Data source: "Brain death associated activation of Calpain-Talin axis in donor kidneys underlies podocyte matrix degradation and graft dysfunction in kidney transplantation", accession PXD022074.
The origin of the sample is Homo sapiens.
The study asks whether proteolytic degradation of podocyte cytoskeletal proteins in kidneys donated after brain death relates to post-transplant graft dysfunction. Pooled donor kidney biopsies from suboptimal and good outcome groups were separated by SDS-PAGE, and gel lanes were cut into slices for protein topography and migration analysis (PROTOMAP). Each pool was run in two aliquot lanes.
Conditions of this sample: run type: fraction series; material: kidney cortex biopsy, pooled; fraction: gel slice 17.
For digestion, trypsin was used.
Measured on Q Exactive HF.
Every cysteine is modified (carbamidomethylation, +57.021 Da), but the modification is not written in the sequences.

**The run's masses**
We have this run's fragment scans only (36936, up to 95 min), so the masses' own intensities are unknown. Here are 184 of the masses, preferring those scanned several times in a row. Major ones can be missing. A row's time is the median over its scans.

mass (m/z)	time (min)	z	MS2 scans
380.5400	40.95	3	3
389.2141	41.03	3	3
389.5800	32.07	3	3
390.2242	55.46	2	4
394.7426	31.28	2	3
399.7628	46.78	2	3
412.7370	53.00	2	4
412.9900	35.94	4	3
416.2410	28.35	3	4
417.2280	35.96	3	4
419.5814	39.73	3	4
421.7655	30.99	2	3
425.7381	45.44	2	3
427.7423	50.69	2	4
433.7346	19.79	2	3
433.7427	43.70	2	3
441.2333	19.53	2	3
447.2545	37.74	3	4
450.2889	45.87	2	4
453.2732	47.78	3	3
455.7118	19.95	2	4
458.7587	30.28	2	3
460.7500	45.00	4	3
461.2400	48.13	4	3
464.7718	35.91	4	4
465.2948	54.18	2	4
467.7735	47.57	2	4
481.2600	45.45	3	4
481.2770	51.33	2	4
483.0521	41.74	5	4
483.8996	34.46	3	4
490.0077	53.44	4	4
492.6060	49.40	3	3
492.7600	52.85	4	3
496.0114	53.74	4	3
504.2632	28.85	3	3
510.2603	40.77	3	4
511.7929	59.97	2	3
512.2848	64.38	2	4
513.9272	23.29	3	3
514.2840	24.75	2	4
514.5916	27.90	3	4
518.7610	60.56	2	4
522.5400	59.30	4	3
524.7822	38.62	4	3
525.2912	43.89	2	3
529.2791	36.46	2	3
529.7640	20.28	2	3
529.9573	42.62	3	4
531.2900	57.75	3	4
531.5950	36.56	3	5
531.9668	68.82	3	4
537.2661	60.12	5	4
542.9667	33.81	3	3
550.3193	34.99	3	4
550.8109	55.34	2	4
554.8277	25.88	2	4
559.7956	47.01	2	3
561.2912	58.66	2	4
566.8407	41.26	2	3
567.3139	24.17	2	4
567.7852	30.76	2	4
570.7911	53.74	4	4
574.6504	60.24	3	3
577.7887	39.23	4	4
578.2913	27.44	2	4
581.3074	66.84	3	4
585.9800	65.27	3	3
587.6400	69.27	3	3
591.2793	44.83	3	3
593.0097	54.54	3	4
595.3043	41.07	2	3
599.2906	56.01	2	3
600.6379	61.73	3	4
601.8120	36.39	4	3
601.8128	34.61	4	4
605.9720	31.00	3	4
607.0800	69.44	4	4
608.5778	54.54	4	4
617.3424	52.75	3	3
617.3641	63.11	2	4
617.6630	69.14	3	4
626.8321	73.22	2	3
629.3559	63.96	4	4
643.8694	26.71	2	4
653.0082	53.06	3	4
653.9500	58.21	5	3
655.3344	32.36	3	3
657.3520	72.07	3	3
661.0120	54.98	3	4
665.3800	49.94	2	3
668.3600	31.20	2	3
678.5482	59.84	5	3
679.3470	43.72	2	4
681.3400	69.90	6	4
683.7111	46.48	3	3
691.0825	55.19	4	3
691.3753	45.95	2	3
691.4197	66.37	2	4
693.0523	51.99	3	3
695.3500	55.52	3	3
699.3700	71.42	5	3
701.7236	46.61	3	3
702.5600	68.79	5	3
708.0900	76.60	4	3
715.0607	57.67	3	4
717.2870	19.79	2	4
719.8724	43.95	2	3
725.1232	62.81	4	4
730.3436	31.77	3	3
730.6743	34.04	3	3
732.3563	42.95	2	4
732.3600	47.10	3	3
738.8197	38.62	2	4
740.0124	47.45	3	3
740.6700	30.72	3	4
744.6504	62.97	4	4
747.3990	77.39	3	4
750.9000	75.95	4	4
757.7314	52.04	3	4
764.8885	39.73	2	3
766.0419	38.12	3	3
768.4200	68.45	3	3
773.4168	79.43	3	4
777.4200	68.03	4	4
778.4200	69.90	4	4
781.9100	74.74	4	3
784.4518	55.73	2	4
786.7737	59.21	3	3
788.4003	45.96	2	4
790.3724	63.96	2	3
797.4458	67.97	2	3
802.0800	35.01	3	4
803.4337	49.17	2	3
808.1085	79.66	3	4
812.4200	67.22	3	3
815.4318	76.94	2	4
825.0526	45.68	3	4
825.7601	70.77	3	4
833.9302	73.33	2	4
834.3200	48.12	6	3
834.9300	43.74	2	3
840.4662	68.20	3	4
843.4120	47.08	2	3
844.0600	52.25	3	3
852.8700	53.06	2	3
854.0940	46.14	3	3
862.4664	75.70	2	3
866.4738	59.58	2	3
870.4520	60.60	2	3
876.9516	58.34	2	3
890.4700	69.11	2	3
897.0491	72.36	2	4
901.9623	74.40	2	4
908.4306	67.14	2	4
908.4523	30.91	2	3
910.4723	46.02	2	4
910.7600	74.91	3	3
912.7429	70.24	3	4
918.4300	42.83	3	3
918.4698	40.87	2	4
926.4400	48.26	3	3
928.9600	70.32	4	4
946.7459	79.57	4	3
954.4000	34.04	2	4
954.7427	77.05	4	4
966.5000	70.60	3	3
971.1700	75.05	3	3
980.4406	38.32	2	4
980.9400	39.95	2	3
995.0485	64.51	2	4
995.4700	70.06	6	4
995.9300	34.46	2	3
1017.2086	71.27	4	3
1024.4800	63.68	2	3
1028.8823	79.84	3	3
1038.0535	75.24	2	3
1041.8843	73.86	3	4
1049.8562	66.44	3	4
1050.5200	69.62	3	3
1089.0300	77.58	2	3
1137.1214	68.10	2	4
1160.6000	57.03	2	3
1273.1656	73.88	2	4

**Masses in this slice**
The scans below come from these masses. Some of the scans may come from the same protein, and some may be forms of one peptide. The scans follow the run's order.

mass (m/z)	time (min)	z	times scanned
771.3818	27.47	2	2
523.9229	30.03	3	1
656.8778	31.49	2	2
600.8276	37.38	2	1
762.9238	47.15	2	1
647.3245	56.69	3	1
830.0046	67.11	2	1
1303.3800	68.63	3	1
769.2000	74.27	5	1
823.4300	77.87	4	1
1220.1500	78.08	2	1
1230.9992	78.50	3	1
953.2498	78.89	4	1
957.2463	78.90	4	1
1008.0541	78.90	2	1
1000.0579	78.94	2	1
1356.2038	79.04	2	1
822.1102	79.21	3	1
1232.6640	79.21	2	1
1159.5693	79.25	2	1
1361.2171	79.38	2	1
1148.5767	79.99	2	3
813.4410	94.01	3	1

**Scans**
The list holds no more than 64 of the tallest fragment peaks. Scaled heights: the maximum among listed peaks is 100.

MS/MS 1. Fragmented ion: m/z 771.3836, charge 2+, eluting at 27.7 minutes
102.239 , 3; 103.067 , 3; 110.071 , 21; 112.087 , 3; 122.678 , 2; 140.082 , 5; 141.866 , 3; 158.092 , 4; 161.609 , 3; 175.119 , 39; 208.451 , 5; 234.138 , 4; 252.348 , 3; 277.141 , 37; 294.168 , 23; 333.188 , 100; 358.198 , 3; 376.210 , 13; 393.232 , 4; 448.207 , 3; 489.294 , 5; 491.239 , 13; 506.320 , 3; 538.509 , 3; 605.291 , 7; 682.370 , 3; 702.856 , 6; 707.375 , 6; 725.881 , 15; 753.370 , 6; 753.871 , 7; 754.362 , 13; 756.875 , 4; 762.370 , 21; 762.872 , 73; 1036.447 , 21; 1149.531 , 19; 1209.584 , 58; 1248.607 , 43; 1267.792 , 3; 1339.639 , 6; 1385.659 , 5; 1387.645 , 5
Match: HRVIGSGCNLDSAR
P(correct): 0.99
Protein: L-lactate dehydrogenase B chain (LDHB, P07195)
Marked peaks:
mz,ion
110.071,imm. H
112.087,imm. R-NH3
158.092,y1-NH3
175.119,y1
277.141,b2-NH3
294.168,b2
333.188,y3
376.210,b3-NH3
393.232,b3
489.294,b4-NH3
491.239,b9 2+
506.320,b4
605.291,b11 2+
702.856,y13 2+
762.370,p-H2O 2+
762.872,p-NH3 2+
1036.447,y10
1149.531,y11
1209.584,b11
1248.607,y12

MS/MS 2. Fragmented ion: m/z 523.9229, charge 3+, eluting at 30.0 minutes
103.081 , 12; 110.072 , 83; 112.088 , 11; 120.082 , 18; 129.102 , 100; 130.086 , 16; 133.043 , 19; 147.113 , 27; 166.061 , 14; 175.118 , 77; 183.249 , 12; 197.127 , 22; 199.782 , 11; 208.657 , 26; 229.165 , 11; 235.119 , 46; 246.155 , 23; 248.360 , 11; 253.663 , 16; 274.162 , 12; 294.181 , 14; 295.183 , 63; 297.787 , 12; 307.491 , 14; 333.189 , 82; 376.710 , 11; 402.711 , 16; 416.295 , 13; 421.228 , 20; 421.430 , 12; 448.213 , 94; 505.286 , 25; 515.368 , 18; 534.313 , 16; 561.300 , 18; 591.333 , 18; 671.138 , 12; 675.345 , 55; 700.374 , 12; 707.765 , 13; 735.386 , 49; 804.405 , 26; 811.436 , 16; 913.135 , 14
Relative to scan 1, the neutral mass is about 27.99 Da heavier. The peaks in common include that scan's y1 and y3. Moved by the same mass: scan 1's b3 to 421.228, b4 to 534.313.
Match: [+27.9949]-HRVIGSGCNLDSAR
P(correct): 0.90
Protein: L-lactate dehydrogenase B chain (LDHB, P07195)
Marked peaks:
mz,ion
110.072,imm. H
133.043,imm. C(cam)
166.061,b1
175.118,y1
246.155,y2
333.189,y3
421.228,b3
448.213,y4
534.313,b4
561.300,y5
591.333,b5
675.345,y6
735.386,b7

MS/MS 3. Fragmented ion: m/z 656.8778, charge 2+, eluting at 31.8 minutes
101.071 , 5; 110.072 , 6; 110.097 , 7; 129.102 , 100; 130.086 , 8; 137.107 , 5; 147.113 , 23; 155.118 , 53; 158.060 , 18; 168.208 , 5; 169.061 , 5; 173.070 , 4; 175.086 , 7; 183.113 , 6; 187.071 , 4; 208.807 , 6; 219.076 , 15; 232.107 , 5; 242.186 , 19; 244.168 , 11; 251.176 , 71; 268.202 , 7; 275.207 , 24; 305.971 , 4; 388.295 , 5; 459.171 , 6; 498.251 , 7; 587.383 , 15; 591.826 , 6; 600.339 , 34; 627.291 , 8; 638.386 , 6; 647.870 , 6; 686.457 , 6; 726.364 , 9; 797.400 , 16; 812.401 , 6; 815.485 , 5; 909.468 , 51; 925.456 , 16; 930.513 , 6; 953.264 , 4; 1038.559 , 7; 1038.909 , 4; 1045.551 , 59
Match: [+26.0157]-LKDDEVAQLKK
P(correct): 0.80
Protein: L-lactate dehydrogenase B chain (LDHB, P07195), if the peptide is right
Marked peaks:
mz,ion
101.071,imm. Q
129.102,y1-H2O
130.086,y1-NH3
147.113,y1
242.186,LK internal
251.176,b2-NH3
268.202,b2
275.207,y2
388.295,y3
459.171,DDEV internal
498.251,b4
587.383,y5
627.291,b5
647.870,p-H2O 2+
686.457,y6
726.364,b6
797.400,b7
815.485,y7
925.456,b8
930.513,y8
1038.559,b9
1045.551,y9

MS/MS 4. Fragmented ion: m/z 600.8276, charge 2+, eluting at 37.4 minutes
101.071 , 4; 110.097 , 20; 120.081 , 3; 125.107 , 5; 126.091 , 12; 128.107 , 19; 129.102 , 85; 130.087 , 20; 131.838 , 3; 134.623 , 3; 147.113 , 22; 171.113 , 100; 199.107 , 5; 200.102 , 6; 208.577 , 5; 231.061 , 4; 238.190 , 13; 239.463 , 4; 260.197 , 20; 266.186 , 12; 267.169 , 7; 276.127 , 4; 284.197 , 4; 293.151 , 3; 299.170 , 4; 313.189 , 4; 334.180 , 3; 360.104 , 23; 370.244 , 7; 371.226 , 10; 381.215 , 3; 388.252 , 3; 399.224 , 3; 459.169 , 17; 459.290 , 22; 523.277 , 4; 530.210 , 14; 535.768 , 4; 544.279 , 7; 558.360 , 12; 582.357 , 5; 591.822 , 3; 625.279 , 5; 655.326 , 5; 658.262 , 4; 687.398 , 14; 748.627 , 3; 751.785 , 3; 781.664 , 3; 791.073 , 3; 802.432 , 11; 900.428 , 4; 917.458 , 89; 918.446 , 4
Match: [+42.0106]-LKDDEVAQLK
P(correct): 0.85
Other contenders: LK[+42.0106]DDEVAQLK (confidence 0.05)
These differ only in where the modification sits.
Protein: L-lactate dehydrogenase B chain (LDHB, P07195)
Marked peaks for the leading candidate:
mz,ion
101.071,imm. Q
128.107,a1
129.102,y1-H2O
130.087,y1-NH3
147.113,y1
171.113,VA internal
200.102,AQ internal
231.061,DD internal
260.197,y2
266.186,b2-H2O
267.169,b2-NH3
284.197,b2
299.170,VAQ internal
313.189,AQL internal
360.104,DDE internal
370.244,y3-H2O
371.226,a3
381.215,b3-H2O
388.252,y3
399.224,b3
459.169,DDEV internal
459.290,y4
523.277,y9 2+
558.360,y5
591.822,p-H2O 2+
625.279,b5-H2O
687.398,y6
802.432,y7
900.428,y8-NH3
917.458,y8

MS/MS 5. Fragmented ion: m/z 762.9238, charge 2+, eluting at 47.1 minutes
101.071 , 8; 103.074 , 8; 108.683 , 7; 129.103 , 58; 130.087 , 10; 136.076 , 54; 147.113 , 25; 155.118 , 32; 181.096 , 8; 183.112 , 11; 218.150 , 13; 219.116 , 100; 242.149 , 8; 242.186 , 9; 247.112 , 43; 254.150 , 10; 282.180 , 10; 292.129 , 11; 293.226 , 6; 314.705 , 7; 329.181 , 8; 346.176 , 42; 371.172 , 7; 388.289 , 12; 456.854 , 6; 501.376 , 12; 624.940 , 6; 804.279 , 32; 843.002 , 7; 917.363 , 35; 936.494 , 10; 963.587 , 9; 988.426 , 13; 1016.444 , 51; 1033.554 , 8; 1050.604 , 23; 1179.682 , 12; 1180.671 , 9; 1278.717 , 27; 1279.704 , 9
Match: M[+15.9949]VVESAYEVIKLK
P(correct): 0.99
Protein: L-lactate dehydrogenase B chain (LDHB, P07195)
Marked peaks:
mz,ion
129.103,y1-H2O
130.087,y1-NH3
136.076,imm. Y
147.113,y1
183.112,b2-CH4SO
219.116,a2
242.186,y2-H2O
247.112,b2
282.180,b3-CH4SO
346.176,b3
388.289,y3
501.376,y4
963.587,y8
1050.604,y9
1179.682,y10
1278.717,y11

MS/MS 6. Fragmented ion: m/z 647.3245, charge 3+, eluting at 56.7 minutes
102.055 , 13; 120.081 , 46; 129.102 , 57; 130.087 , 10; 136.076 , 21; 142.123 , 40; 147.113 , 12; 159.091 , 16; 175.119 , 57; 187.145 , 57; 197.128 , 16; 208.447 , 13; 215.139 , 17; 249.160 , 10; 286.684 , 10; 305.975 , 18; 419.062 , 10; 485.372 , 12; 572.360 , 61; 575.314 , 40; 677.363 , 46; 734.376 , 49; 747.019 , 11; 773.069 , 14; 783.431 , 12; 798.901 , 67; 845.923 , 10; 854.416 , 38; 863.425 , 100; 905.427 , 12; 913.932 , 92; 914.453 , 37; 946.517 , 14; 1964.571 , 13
Match: LTEENGFWYLDQIRR
P(correct): 0.99
Protein: Arylamine N-acetyltransferase 1 (NAT1, P18440)
Marked peaks:
mz,ion
102.055,imm. E
120.081,imm. F
136.076,imm. Y
159.091,imm. W
175.119,y1
187.145,a2
197.128,b2-H2O
215.139,b2
286.684,y4 2+
572.360,y4
575.314,y8 2+
677.363,y10 2+
734.376,y11 2+
798.901,y12 2+
854.416,y13-H2O 2+
863.425,y13 2+
905.427,y14-NH3 2+
913.932,y14 2+
946.517,y7-NH3

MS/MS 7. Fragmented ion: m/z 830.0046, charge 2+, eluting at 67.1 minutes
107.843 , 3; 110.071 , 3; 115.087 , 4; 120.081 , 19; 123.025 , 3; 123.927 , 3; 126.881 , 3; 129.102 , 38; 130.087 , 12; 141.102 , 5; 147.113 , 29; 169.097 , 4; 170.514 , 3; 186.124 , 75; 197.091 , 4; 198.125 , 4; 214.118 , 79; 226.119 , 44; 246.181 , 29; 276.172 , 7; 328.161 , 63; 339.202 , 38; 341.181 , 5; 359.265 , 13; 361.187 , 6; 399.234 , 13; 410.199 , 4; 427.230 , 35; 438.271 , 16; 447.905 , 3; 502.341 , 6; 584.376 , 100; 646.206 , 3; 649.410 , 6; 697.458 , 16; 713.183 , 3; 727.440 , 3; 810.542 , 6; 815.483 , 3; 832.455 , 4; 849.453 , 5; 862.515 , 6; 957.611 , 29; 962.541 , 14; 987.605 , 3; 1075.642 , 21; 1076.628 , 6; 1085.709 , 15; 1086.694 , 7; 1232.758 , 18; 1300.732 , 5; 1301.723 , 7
Match: NVNVFKFIIPQIVK
P(correct): 0.99
Protein: L-lactate dehydrogenase B chain (LDHB, P07195)
Marked peaks:
mz,ion
120.081,imm. F
129.102,y1-H2O
130.087,y1-NH3
147.113,y1
186.124,a2
197.091,b2-NH3
198.125,PQ-CO internal
214.118,b2
226.119,PQ internal
246.181,y2
276.172,FK internal
328.161,b3
339.202,IPQ internal
359.265,y3
361.187,NVF internal
399.234,a4
410.199,b4-NH3
427.230,b4
438.271,PQIV internal
502.341,KFII internal
584.376,y5
697.458,y6
810.542,y7
849.453,b7
957.611,y8
962.541,b8
1085.709,y9
1300.732,b11

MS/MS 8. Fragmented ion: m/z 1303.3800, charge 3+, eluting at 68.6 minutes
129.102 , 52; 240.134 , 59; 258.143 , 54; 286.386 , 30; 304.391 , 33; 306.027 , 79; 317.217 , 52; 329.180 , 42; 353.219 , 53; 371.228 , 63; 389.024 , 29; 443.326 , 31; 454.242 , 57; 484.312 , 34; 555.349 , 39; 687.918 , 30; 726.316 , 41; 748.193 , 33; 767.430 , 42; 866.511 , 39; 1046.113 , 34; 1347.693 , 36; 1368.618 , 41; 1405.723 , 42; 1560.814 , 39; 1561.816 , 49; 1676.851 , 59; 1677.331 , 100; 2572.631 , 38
Match: EKLIAPVAEEEATVPNNKITVVGVGQVGMACAISILGK via the M+2 peak
P(correct): 0.30
Other contenders: EKLIAPVAEEEATVPNNKITVVGVGQ[+0.9840]VGMACAISILGK via the M+1 peak (confidence 0.10); EKLIAPVAEEEATVPN[+0.9840]NKITVVGVGQVGMACAISILGK via the M+1 peak (confidence 0.10); EKLIAPVAEEEATVPNN[+0.9840]KITVVGVGQVGMACAISILGK via the M+1 peak (confidence 0.10)
Deamidation and a 13C precursor both add about 1 Da.
Protein: L-lactate dehydrogenase B chain (LDHB, P07195), if the peptide is right
Marked peaks for the leading candidate:
mz,ion
129.102,y1-H2O
240.134,b2-H2O
258.143,b2
317.217,y3
353.219,b3-H2O
371.228,b3
454.242,PNNK internal
484.312,b4
555.349,b5
1347.693,y13
1560.814,y16
1561.816,y16 M+1

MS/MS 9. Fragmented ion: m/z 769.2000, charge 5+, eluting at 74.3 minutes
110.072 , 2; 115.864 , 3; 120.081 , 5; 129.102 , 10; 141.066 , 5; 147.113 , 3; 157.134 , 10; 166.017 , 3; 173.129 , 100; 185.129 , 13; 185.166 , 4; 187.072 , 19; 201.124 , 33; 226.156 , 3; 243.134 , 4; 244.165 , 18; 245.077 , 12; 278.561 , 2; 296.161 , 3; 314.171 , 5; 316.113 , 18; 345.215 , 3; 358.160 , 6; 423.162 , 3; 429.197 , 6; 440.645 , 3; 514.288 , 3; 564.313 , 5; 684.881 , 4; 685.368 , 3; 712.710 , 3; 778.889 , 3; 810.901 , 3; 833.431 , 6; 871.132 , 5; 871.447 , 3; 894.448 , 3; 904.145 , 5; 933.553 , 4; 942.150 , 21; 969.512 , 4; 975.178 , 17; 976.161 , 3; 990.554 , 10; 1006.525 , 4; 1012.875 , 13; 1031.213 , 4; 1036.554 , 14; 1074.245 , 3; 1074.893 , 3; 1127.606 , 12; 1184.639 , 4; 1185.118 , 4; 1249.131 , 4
Match: [+42.0106]-SLADELALVDVLEDKLKGEM[+15.9949]MDLQHGSLFLQTPK
P(correct): 0.20
Other contenders: [+42.0106]-SLADELALVDVLEDKLKGEMM[+15.9949]DLQHGSLFLQTPK (confidence 0.15)
These differ only in where the modification sits.
Protein: L-lactate dehydrogenase B chain (LDHB, P07195), if the peptide is right
Marked peaks for the leading candidate:
mz,ion
110.072,imm. H
120.081,imm. F
129.102,y1-H2O
147.113,y1
226.156,y2-H2O
243.134,b2
244.165,y2
296.161,b3-H2O
314.171,b3
345.215,y3
429.197,b4
564.313,y10 2+
684.881,y12 2+
933.553,y8
990.554,y9
1127.606,y10

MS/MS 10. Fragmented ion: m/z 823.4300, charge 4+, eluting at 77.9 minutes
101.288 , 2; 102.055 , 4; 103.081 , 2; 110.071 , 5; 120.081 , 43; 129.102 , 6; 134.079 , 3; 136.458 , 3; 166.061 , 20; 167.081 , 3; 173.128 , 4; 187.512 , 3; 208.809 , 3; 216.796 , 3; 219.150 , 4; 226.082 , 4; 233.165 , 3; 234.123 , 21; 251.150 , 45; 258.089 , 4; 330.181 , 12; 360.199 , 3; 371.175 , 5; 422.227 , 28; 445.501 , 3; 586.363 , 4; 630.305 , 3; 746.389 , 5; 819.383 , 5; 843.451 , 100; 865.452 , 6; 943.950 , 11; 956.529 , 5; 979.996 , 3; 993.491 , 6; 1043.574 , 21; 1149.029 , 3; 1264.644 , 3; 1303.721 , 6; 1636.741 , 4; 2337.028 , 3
Match: IHPVSTMVKGMYGIENEVFLSLPCILNAR via the M+2 peak
P(correct): 0.90
Protein: L-lactate dehydrogenase B chain (LDHB, P07195)
Marked peaks:
mz,ion
102.055,imm. E
110.071,imm. H
120.081,imm. F
251.150,b2
258.089,PC internal
360.199,y3
371.175,LPC internal
422.227,y7 2+
586.363,y5
746.389,y6
843.451,y7
865.452,b8
943.950,b17 2+
956.529,y8
993.491,b18 2+
1043.574,y9
1303.721,y11

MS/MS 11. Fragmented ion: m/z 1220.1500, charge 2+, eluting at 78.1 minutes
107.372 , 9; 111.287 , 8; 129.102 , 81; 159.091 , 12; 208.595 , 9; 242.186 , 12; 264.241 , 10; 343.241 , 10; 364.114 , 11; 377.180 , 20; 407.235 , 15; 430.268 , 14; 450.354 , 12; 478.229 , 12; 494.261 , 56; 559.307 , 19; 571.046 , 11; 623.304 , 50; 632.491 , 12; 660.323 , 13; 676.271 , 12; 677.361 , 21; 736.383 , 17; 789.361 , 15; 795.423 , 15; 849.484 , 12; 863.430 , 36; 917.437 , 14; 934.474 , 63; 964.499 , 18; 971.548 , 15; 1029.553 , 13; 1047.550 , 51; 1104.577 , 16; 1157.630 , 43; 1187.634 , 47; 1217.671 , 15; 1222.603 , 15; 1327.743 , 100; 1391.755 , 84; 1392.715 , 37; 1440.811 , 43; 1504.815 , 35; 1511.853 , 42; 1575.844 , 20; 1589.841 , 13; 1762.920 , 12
Match: LKGYTNWAIGLSVADLIESM[+15.9949]LK via the M+1 peak
P(correct): 0.99
Protein: L-lactate dehydrogenase B chain (LDHB, P07195)
Marked peaks:
mz,ion
129.102,y1-H2O
159.091,imm. W
242.186,b2
364.114,ESM[+15.9949] internal
407.235,y3
430.268,y4-CH4SO
494.261,y4
559.307,y5-CH4SO
623.304,y5
660.323,b6-NH3
677.361,b6
736.383,y6
795.423,b15 2+
849.484,y7
863.430,b7
917.437,b8-NH3
934.474,b8
964.499,y8
1029.553,b9-H2O
1047.550,b9
1104.577,b10
1157.630,y11-CH4SO
1217.671,b11
1327.743,y13-CH4SO
1391.755,y13
1504.815,y14
1511.853,y15-CH4SO
1575.844,y15
1589.841,b15

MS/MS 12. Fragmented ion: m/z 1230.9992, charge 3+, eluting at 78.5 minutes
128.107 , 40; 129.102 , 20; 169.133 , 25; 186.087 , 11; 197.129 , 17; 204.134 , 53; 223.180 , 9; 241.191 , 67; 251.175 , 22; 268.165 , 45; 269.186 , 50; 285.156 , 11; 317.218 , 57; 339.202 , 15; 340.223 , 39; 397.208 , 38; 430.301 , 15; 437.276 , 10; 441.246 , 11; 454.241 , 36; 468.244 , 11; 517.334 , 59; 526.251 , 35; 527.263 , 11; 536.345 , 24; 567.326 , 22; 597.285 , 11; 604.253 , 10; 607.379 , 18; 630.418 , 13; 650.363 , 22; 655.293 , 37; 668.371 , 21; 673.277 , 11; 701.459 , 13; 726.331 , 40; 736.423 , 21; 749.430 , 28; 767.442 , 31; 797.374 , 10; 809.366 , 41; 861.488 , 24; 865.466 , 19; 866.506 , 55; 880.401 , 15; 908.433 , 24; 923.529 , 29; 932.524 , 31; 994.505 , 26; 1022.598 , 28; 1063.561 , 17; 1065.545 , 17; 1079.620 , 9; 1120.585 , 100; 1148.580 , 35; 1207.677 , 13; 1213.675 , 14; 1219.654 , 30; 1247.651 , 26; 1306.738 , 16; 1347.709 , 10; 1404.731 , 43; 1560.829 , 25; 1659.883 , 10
Match: [+42.0106]-LIAPVAEEEATVPNNKITVVGVGQVGMACAISILGK
P(correct): 0.85
Protein: L-lactate dehydrogenase B chain (LDHB, P07195)
Marked peaks:
mz,ion
128.107,a1
129.102,y1-H2O
169.133,PV-CO internal
186.087,GQ internal
197.129,PV internal
204.134,y2
241.191,a2
251.175,b2-H2O
268.165,APV internal
269.186,b2
285.156,VGQ internal
317.218,y3
339.202,APVA internal
340.223,b3
397.208,PVAE internal
430.301,y4
437.276,b4
454.241,PNNK internal
517.334,y5
526.251,PVAEE internal
536.345,b5
567.326,PNNKI internal
607.379,b6
630.418,y6
655.293,PVAEEE internal
668.371,PNNKIT internal
701.459,y7
736.423,b7
861.488,y8
865.466,b8
932.524,y9
994.505,b9
1063.561,y10
1065.545,b10
1120.585,y11
1148.580,b11-H2O
1213.675,y24 2+
1219.654,y12
1247.651,b12-H2O
1347.709,y13
1404.731,y14
1560.829,y16
1659.883,y17

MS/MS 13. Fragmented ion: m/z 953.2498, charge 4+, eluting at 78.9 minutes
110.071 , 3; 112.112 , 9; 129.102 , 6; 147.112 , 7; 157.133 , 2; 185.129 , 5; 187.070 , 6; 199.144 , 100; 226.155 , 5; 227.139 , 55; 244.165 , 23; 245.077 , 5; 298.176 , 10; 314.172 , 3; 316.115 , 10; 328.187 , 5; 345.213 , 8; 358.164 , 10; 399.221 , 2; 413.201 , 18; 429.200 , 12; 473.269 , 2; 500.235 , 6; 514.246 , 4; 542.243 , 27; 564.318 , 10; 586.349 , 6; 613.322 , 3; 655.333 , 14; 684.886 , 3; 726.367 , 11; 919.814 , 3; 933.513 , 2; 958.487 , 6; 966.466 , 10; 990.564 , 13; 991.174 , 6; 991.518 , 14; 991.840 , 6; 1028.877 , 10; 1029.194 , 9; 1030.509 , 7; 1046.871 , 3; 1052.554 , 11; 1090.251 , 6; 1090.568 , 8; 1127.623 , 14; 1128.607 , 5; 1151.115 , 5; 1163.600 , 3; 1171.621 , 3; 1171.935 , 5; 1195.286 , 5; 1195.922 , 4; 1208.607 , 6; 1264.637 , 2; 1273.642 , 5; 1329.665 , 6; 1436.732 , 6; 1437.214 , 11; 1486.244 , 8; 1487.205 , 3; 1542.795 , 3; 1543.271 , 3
Match: [+26.0157]-SLADELALVDVLEDKLKGEMMDLQHGSLFLQTPK
P(correct): 0.85
Protein: L-lactate dehydrogenase B chain (LDHB, P07195)
Marked peaks:
mz,ion
110.071,imm. H
129.102,y1-H2O
147.112,y1
157.133,LA-CO internal
185.129,LA internal
187.070,AD internal
199.144,a2
226.155,y2-H2O
227.139,b2
244.165,y2
245.077,DE internal
298.176,b3
314.172,ELA internal
316.115,ADE internal
328.187,y3-NH3
345.213,y3
399.221,ALVD internal
413.201,b4
429.200,LADE internal
473.269,y4
542.243,b5
564.318,y10 2+
586.349,y5
655.333,b6
684.886,y12 2+
726.367,b7
919.814,y24 3+
966.466,y17 2+
990.564,y9
991.174,y26 3+
1028.877,y27 3+
1030.509,y18 2+
1052.554,y28 3+
1090.251,y29 3+
1127.623,y10
1151.115,y20 2+
1171.621,y31 3+
1195.286,y32 3+
1208.607,y21 2+
1264.637,y22-NH3 2+
1329.665,y23 2+
1436.732,y25 2+
1486.244,y26 2+
1542.795,y27 2+

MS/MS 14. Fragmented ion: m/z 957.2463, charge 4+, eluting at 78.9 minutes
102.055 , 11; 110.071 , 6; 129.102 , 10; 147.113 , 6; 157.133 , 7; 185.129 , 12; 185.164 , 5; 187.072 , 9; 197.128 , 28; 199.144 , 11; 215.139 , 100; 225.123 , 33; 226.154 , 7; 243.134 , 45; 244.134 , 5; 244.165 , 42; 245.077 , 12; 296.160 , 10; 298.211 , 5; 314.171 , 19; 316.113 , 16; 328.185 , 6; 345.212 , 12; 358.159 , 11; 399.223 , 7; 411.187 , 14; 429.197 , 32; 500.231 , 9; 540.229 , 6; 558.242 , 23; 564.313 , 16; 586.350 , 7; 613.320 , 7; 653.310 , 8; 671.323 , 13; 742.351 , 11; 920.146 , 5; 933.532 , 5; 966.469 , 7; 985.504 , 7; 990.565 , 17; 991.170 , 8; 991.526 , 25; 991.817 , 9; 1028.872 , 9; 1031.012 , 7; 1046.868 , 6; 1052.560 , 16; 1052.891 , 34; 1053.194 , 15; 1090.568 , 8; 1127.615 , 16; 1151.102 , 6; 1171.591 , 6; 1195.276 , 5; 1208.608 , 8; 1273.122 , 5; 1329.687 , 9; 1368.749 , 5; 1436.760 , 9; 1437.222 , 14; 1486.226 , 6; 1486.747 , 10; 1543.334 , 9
Compared with scan 13, this peptide measures about 15.99 Da heavier. Shared peaks include scan 13's y20 2+, y21 2+, y23 2+, y25 2+, y26 3+, y27 3+, y28 3+ and y32 3+. Moved by the same mass: scan 13's b3 to 314.171, b4 to 429.197, b5 to 558.242, b6 to 671.323, b7 to 742.351.
Match: [+42.0106]-SLADELALVDVLEDKLKGEMMDLQHGSLFLQTPK
P(correct): 0.85
Protein: L-lactate dehydrogenase B chain (LDHB, P07195)
Marked peaks:
mz,ion
102.055,a1
110.071,imm. H
129.102,y1-H2O
147.113,y1
157.133,LA-CO internal
185.129,LA internal
187.072,AD internal
215.139,a2
225.123,b2-H2O
226.154,y2-H2O
243.134,b2
244.165,y2
245.077,DE internal
296.160,b3-H2O
298.211,LAL internal
314.171,b3
316.113,ADE internal
328.185,y3-NH3
345.212,y3
358.159,DEL internal
399.223,ALVD internal
411.187,b4-H2O
429.197,b4
540.229,b5-H2O
558.242,b5
564.313,y10 2+
586.350,y5
653.310,b6-H2O
671.323,b6
742.351,b7
933.532,y8
966.469,y17 2+
990.565,y9
991.170,y26 3+
1028.872,y27 3+
1052.560,y28 3+
1052.891,y28 3+ M+1
1127.615,y10
1151.102,y20 2+
1171.591,y31 3+
1195.276,y32 3+
1208.608,y21 2+
1273.122,y22 2+
1329.687,y23 2+
1368.749,y12
1436.760,y25 2+

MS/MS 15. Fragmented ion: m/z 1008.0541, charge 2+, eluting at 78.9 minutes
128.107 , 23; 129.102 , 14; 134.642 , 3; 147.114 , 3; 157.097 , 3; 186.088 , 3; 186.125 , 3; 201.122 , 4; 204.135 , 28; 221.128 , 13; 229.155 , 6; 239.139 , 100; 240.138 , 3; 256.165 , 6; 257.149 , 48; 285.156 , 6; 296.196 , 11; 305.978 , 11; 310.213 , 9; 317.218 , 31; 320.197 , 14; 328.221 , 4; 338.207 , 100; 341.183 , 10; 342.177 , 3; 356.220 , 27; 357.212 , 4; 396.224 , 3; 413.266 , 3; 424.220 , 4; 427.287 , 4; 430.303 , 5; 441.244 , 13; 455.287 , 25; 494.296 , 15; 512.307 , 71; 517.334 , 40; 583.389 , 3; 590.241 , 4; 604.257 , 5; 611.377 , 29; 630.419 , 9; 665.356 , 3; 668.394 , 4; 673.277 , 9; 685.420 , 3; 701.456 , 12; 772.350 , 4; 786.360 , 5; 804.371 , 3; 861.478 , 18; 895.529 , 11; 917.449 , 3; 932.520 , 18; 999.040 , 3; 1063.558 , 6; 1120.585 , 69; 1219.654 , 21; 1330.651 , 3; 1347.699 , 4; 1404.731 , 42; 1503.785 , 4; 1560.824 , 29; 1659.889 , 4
Against scan 12, the neutral mass is about 1675.88 Da lighter. Recurring here: that scan's y9, y10, y11, y12, y13, y14, y16 and y17.
Match: [+42.0106]-ITVVGVGQVGMACAISILGK
P(correct): 0.85
Protein: L-lactate dehydrogenase B chain (LDHB, P07195)
Marked peaks:
mz,ion
128.107,a1
129.102,y1-H2O
147.114,y1
157.097,VG internal
186.088,GQ internal
186.125,y2-H2O
201.122,TV internal
204.135,y2
229.155,a2
239.139,b2-H2O
256.165,VVG internal
257.149,b2
285.156,VGQ internal
317.218,y3
328.221,a3
338.207,b3-H2O
342.177,GVGQ internal
356.220,b3
357.212,TVVG internal
430.303,y4
455.287,b4
494.296,b5-H2O
512.307,b5
517.334,y5
611.377,b6
630.419,y6
665.356,y13-H2O 2+
668.394,b7
701.456,y7
861.478,y8
895.529,b9
932.520,y9
999.040,p-H2O 2+
1063.558,y10
1120.585,y11
1219.654,y12
1347.699,y13
1404.731,y14
1503.785,y15
1560.824,y16
1659.889,y17

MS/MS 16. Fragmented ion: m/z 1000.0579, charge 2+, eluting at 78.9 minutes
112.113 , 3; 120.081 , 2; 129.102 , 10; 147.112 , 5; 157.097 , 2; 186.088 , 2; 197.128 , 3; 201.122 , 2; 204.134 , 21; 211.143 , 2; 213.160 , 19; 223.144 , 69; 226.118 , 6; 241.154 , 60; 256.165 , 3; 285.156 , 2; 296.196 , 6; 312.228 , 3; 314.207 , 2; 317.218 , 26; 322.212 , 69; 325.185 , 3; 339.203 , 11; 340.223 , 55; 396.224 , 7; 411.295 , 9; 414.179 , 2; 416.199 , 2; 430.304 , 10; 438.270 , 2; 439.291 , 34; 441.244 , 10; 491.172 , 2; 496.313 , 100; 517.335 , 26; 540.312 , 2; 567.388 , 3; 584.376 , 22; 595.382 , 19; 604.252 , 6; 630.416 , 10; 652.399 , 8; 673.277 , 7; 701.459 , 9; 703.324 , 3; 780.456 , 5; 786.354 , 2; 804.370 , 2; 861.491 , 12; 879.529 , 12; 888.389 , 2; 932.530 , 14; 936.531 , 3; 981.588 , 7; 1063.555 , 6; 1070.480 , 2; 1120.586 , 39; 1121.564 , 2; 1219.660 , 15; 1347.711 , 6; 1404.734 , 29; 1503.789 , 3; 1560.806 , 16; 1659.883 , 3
Compared with scan 15, the neutral mass is about 15.99 Da lighter. Recurring here: scan 15's y10, y11, y12, y13, y14, y15, y16 and y17. Moved by the same mass: that scan's b2 to 241.154, b3 to 340.223, b4 to 439.291, b5 to 496.313, b6 to 595.382.
Match: [+26.0157]-ITVVGVGQVGMACAISILGK
P(correct): 0.90
Protein: L-lactate dehydrogenase B chain (LDHB, P07195)
Marked peaks:
mz,ion
112.113,a1
129.102,y1-H2O
147.112,y1
157.097,VG internal
186.088,GQ internal
201.122,TV internal
204.134,y2
213.160,a2
223.144,b2-H2O
241.154,b2
256.165,VVG internal
285.156,VGQ internal
296.196,ISI-H2O internal
312.228,a3
314.207,ISI internal
317.218,y3
322.212,b3-H2O
340.223,b3
411.295,a4
416.199,QVGM internal
430.304,y4
439.291,b4
496.313,b5
517.335,y5
567.388,a6
595.382,b6
630.416,y6
652.399,b7
701.459,y7
780.456,b8
861.491,y8
879.529,b9
932.530,y9
1063.555,y10
1120.586,y11
1219.660,y12
1347.711,y13
1404.734,y14
1503.789,y15
1560.806,y16
1659.883,y17

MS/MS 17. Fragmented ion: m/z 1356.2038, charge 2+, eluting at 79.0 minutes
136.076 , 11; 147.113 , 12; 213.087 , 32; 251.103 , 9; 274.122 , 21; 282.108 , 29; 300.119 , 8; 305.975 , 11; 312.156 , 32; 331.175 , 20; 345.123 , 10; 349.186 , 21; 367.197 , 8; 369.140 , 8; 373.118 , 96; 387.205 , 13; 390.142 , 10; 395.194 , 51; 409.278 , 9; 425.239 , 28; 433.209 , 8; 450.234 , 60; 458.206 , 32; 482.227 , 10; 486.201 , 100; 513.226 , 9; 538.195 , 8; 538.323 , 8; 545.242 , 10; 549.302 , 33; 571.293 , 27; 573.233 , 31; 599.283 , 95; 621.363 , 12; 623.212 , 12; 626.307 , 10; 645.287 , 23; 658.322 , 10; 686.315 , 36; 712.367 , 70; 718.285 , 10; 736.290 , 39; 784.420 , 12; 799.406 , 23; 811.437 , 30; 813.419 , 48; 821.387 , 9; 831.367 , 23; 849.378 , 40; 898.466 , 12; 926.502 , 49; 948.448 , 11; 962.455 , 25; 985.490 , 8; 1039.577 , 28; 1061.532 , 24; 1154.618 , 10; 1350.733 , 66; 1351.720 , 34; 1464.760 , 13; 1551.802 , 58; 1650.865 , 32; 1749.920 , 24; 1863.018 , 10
Match: YSPDCIIIVVSNPVDILTYVTW[+15.9949]K
P(correct): 0.90
Protein: L-lactate dehydrogenase B chain (LDHB, P07195)
Marked peaks:
mz,ion
136.076,imm. Y
147.113,y1
213.087,PD internal
251.103,b2
274.122,CI internal
282.108,SPD-H2O internal
300.119,SPD internal
312.156,PVD internal
331.175,y2-H2O
349.186,y2
373.118,PDC internal
387.205,CII internal
425.239,PVDI internal
433.209,y3-NH3
450.234,y3
486.201,PDCI internal
538.323,PVDIL internal
549.302,y4
599.283,PDCII internal
623.212,b5
712.367,y5
718.285,b6-H2O
736.290,b6
813.419,y6
821.387,a7
831.367,b7-H2O
849.378,b7
926.502,y7
962.455,b8
1039.577,y8
1061.532,b9
1154.618,y9
1350.733,y11
1464.760,y12
1551.802,y13
1650.865,y14
1749.920,y15
1863.018,y16

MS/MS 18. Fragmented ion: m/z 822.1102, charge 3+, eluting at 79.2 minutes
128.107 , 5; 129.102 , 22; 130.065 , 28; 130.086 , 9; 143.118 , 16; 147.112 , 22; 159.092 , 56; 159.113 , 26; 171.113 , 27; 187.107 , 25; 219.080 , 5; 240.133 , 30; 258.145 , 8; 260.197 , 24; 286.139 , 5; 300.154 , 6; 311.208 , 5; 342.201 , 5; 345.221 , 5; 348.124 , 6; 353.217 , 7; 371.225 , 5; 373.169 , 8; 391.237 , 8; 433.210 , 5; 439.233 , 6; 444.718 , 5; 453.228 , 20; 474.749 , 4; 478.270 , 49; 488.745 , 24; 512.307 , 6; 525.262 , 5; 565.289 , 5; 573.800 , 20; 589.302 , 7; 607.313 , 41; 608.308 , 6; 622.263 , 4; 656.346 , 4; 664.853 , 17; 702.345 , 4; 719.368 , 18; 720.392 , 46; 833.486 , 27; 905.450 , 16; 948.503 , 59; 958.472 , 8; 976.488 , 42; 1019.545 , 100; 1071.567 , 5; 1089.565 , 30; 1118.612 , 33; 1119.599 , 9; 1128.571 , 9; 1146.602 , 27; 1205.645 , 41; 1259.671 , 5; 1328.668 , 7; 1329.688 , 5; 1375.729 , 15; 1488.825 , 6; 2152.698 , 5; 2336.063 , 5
Match: [+42.0106]-LKGYTNWAIGLSVADLIESMLK
P(correct): 0.70
Protein: L-lactate dehydrogenase B chain (LDHB, P07195), if the peptide is right
Marked peaks:
mz,ion
128.107,a1
129.102,y1-H2O
130.086,y1-NH3
147.112,y1
159.092,imm. W
159.113,SV-CO internal
171.113,b3 2+
187.107,SV internal
219.080,SM internal
240.133,GLS-H2O internal
258.145,GLS internal
260.197,y2
286.139,VAD internal
300.154,ADL internal
342.201,DLI internal
348.124,ESM internal
371.225,IGLS internal
373.169,SVAD internal
391.237,y3
444.718,b7-NH3 2+
453.228,b7 2+
474.749,y8 2+
478.270,y4
488.745,b8 2+
565.289,b10-NH3 2+
573.800,b10 2+
589.302,y5-H2O
607.313,y5
664.853,b12-H2O 2+
702.345,b6-NH3
719.368,b6
720.392,y6
833.486,y7
905.450,b7
948.503,y8
958.472,b8-H2O
976.488,b8
1019.545,y9
1071.567,b9-H2O
1089.565,b9
1118.612,y10
1128.571,b10-H2O
1146.602,b10
1205.645,y11
1259.671,b11
1329.688,b12-NH3
1375.729,y13
1488.825,y14

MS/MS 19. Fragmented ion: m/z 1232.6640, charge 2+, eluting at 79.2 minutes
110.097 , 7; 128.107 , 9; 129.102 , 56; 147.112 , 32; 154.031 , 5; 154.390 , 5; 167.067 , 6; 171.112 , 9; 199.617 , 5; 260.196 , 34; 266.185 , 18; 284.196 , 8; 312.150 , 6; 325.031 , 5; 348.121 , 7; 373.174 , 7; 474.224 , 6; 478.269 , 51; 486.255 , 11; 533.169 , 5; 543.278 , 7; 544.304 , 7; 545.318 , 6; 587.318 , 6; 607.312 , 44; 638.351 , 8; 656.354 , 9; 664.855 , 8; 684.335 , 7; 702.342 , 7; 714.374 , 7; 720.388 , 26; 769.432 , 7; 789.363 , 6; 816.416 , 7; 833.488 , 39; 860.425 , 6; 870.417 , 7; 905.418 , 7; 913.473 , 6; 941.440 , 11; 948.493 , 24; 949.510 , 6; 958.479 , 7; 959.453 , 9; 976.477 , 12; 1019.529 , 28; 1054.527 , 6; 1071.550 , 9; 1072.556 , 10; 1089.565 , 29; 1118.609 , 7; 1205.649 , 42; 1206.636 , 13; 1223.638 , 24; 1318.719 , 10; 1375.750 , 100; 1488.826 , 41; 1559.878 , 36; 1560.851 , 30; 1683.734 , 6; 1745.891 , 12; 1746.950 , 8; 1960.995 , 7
Match: [+42.0106]-LKGYTNWAIGLSVADLIESMLK
P(correct): 0.70
Other contenders: LK[+42.0106]GYTNWAIGLSVADLIESMLK (confidence 0.15)
These differ only in where the modification sits.
Protein: L-lactate dehydrogenase B chain (LDHB, P07195)
Marked peaks for the leading candidate:
mz,ion
128.107,a1
129.102,y1-H2O
147.112,y1
171.112,IG internal
260.196,y2
266.185,b2-H2O
284.196,b2
348.121,ESM internal
478.269,y4
587.318,b5-H2O
607.312,y5
664.855,b12-H2O 2+
702.342,b6-NH3
714.374,b13-H2O 2+
720.388,y6
816.416,b15 2+
833.488,y7
948.493,y8
958.479,b8-H2O
959.453,b8-NH3
976.477,b8
1019.529,y9
1071.550,b9-H2O
1072.556,b9-NH3
1089.565,b9
1118.609,y10
1205.649,y11
1223.638,p-H2O 2+
1318.719,y12
1375.750,y13
1488.826,y14
1559.878,y15

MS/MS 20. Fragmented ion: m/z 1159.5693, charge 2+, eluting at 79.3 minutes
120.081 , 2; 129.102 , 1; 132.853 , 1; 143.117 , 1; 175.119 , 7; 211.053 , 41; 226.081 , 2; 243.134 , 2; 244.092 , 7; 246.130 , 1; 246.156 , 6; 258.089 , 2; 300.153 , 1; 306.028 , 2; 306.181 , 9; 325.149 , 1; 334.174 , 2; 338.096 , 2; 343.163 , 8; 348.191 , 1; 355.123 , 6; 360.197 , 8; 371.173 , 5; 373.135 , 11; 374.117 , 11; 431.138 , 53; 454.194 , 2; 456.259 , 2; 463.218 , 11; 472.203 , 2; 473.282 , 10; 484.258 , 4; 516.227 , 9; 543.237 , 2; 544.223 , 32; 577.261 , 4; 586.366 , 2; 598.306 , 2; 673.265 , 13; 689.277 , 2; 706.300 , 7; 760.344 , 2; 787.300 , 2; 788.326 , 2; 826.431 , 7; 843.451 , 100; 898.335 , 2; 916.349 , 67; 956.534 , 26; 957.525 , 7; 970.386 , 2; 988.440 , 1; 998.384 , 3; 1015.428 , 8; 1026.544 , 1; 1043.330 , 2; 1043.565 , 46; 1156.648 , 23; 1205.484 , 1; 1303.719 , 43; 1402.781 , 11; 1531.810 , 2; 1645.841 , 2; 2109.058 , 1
Match: none found

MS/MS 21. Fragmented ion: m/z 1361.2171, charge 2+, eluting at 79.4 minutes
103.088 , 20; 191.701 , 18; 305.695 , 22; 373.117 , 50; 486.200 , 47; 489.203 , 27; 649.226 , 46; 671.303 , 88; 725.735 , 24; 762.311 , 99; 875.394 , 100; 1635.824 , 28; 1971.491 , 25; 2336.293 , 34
Match: [+26.0157]-YSPDCIIIVVSNPVDILTYVTWK
P(correct): 0.40
Protein: L-lactate dehydrogenase B chain (LDHB, P07195), if the peptide is right
Marked peaks:
mz,ion
373.117,PDC internal
486.200,PDCI internal
489.203,b4
649.226,b5
762.311,b6
875.394,b7

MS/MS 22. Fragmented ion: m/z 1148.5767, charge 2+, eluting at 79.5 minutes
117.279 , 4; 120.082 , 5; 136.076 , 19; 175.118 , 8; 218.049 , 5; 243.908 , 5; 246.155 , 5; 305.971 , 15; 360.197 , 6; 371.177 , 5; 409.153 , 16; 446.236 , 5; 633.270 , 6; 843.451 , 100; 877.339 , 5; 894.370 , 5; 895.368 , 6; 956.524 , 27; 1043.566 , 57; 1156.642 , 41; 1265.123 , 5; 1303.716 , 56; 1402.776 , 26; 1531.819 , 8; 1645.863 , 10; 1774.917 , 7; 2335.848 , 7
Match: GMYGIENEVFLSLPCILNAR
P(correct): 0.99
Protein: L-lactate dehydrogenase B chain (LDHB, P07195)
Marked peaks:
mz,ion
120.082,imm. F
136.076,imm. Y
175.118,y1
246.155,y2
360.197,y3
409.153,b4
633.270,b6-H2O
843.451,y7
877.339,b8-NH3
894.370,b8
895.368,b8 M+1
956.524,y8
1043.566,y9
1156.642,y10
1303.716,y11
1402.776,y12
1531.819,y13
1645.863,y14
1774.917,y15

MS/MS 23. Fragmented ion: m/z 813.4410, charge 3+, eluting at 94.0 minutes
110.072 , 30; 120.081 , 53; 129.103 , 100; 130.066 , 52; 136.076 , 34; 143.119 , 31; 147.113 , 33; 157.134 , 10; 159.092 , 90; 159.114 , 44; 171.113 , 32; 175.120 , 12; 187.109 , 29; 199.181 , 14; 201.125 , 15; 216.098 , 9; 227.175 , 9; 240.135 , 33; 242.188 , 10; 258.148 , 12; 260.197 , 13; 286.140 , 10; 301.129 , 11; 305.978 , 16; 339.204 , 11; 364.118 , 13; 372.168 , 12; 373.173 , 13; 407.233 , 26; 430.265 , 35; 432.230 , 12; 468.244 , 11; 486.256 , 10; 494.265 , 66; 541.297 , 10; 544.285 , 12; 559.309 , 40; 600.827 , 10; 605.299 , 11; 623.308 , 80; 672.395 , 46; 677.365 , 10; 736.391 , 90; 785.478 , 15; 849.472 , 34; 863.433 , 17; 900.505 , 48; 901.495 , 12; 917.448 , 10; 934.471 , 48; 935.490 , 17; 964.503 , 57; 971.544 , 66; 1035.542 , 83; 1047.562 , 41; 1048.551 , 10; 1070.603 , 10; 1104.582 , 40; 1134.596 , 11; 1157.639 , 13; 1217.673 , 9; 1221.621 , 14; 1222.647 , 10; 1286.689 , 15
Match: LKGYTNWAIGLSVADLIESM[+15.9949]LK
P(correct): 0.99
Protein: L-lactate dehydrogenase B chain (LDHB, P07195)
Marked peaks:
mz,ion
129.103,y1-H2O
136.076,imm. Y
143.119,IG-CO internal
147.113,y1
159.092,imm. W
159.114,SV-CO internal
171.113,IG internal
187.109,SV internal
199.181,LI-CO internal
201.125,LS internal
216.098,TN internal
227.175,LI internal
242.188,b2
260.197,y2
286.140,VAD internal
301.129,NW internal
364.118,ESM[+15.9949] internal
372.168,NWA internal
373.173,SVAD internal
407.233,y3
430.265,y4-CH4SO
432.230,b7 2+
494.265,y4
544.285,b10-NH3 2+
559.309,y5-CH4SO
600.827,b11-NH3 2+
605.299,y5-H2O
623.308,y5
672.395,y6-CH4SO
677.365,b6
736.391,y6
785.478,y7-CH4SO
849.472,y7
863.433,b7
900.505,y8-CH4SO
917.448,b8-NH3
934.471,b8
964.503,y8
971.544,y9-CH4SO
1035.542,y9
1047.562,b9
1104.582,b10
1134.596,y10
1157.639,y11-CH4SO
1217.673,b11
1286.689,b12-H2O

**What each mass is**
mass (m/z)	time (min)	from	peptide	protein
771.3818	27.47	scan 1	HRVIGSGCNLDSAR	LDHB
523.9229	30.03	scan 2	[+27.9949]-HRVIGSGCNLDSAR	LDHB
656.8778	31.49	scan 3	[+26.0157]-LKDDEVAQLKK (uncertain)	LDHB, if the peptide is right
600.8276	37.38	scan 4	[+42.0106]-LKDDEVAQLK (site uncertain)	LDHB
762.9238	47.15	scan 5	M[+15.9949]VVESAYEVIKLK	LDHB
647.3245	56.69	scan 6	LTEENGFWYLDQIRR	NAT1
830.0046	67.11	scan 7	NVNVFKFIIPQIVK	LDHB
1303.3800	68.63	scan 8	EKLIAPVAEEEATVPNNKITVVGVGQVGMACAISILGK via the M+2 peak (only a guess)	LDHB, if the peptide is right
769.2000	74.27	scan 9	[+42.0106]-SLADELALVDVLEDKLKGEM[+15.9949]MDLQHGSLFLQTPK (only a guess)	LDHB, if the peptide is right
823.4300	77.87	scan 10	IHPVSTMVKGMYGIENEVFLSLPCILNAR via the M+2 peak	LDHB
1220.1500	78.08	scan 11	LKGYTNWAIGLSVADLIESM[+15.9949]LK via the M+1 peak	LDHB
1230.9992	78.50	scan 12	[+42.0106]-LIAPVAEEEATVPNNKITVVGVGQVGMACAISILGK	LDHB
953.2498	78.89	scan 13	[+26.0157]-SLADELALVDVLEDKLKGEMMDLQHGSLFLQTPK	LDHB
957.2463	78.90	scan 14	[+42.0106]-SLADELALVDVLEDKLKGEMMDLQHGSLFLQTPK	LDHB
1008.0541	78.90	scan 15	[+42.0106]-ITVVGVGQVGMACAISILGK	LDHB
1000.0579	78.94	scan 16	[+26.0157]-ITVVGVGQVGMACAISILGK	LDHB
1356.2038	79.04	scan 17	YSPDCIIIVVSNPVDILTYVTW[+15.9949]K	LDHB
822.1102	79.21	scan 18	[+42.0106]-LKGYTNWAIGLSVADLIESMLK (uncertain)	LDHB, if the peptide is right
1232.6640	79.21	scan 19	[+42.0106]-LKGYTNWAIGLSVADLIESMLK (site uncertain)	LDHB
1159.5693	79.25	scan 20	unknown	-
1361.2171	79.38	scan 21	[+26.0157]-YSPDCIIIVVSNPVDILTYVTWK (only a guess)	LDHB, if the peptide is right
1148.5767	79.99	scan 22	GMYGIENEVFLSLPCILNAR	LDHB
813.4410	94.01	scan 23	LKGYTNWAIGLSVADLIESM[+15.9949]LK	LDHB

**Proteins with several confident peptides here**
- Scans 1, 2, 4, 5, 7, 10, 11, 12, 13, 14, 15, 16, 17, 19, 22 and 23: 11 peptides of L-lactate dehydrogenase B chain (LDHB, P07195). These scans cover residues 8-77, 114-150, 157-170, 234-266, 271-299 and 309-318 of its 334 residues. Scans 3, 8, 9, 18 and 21 may belong here too.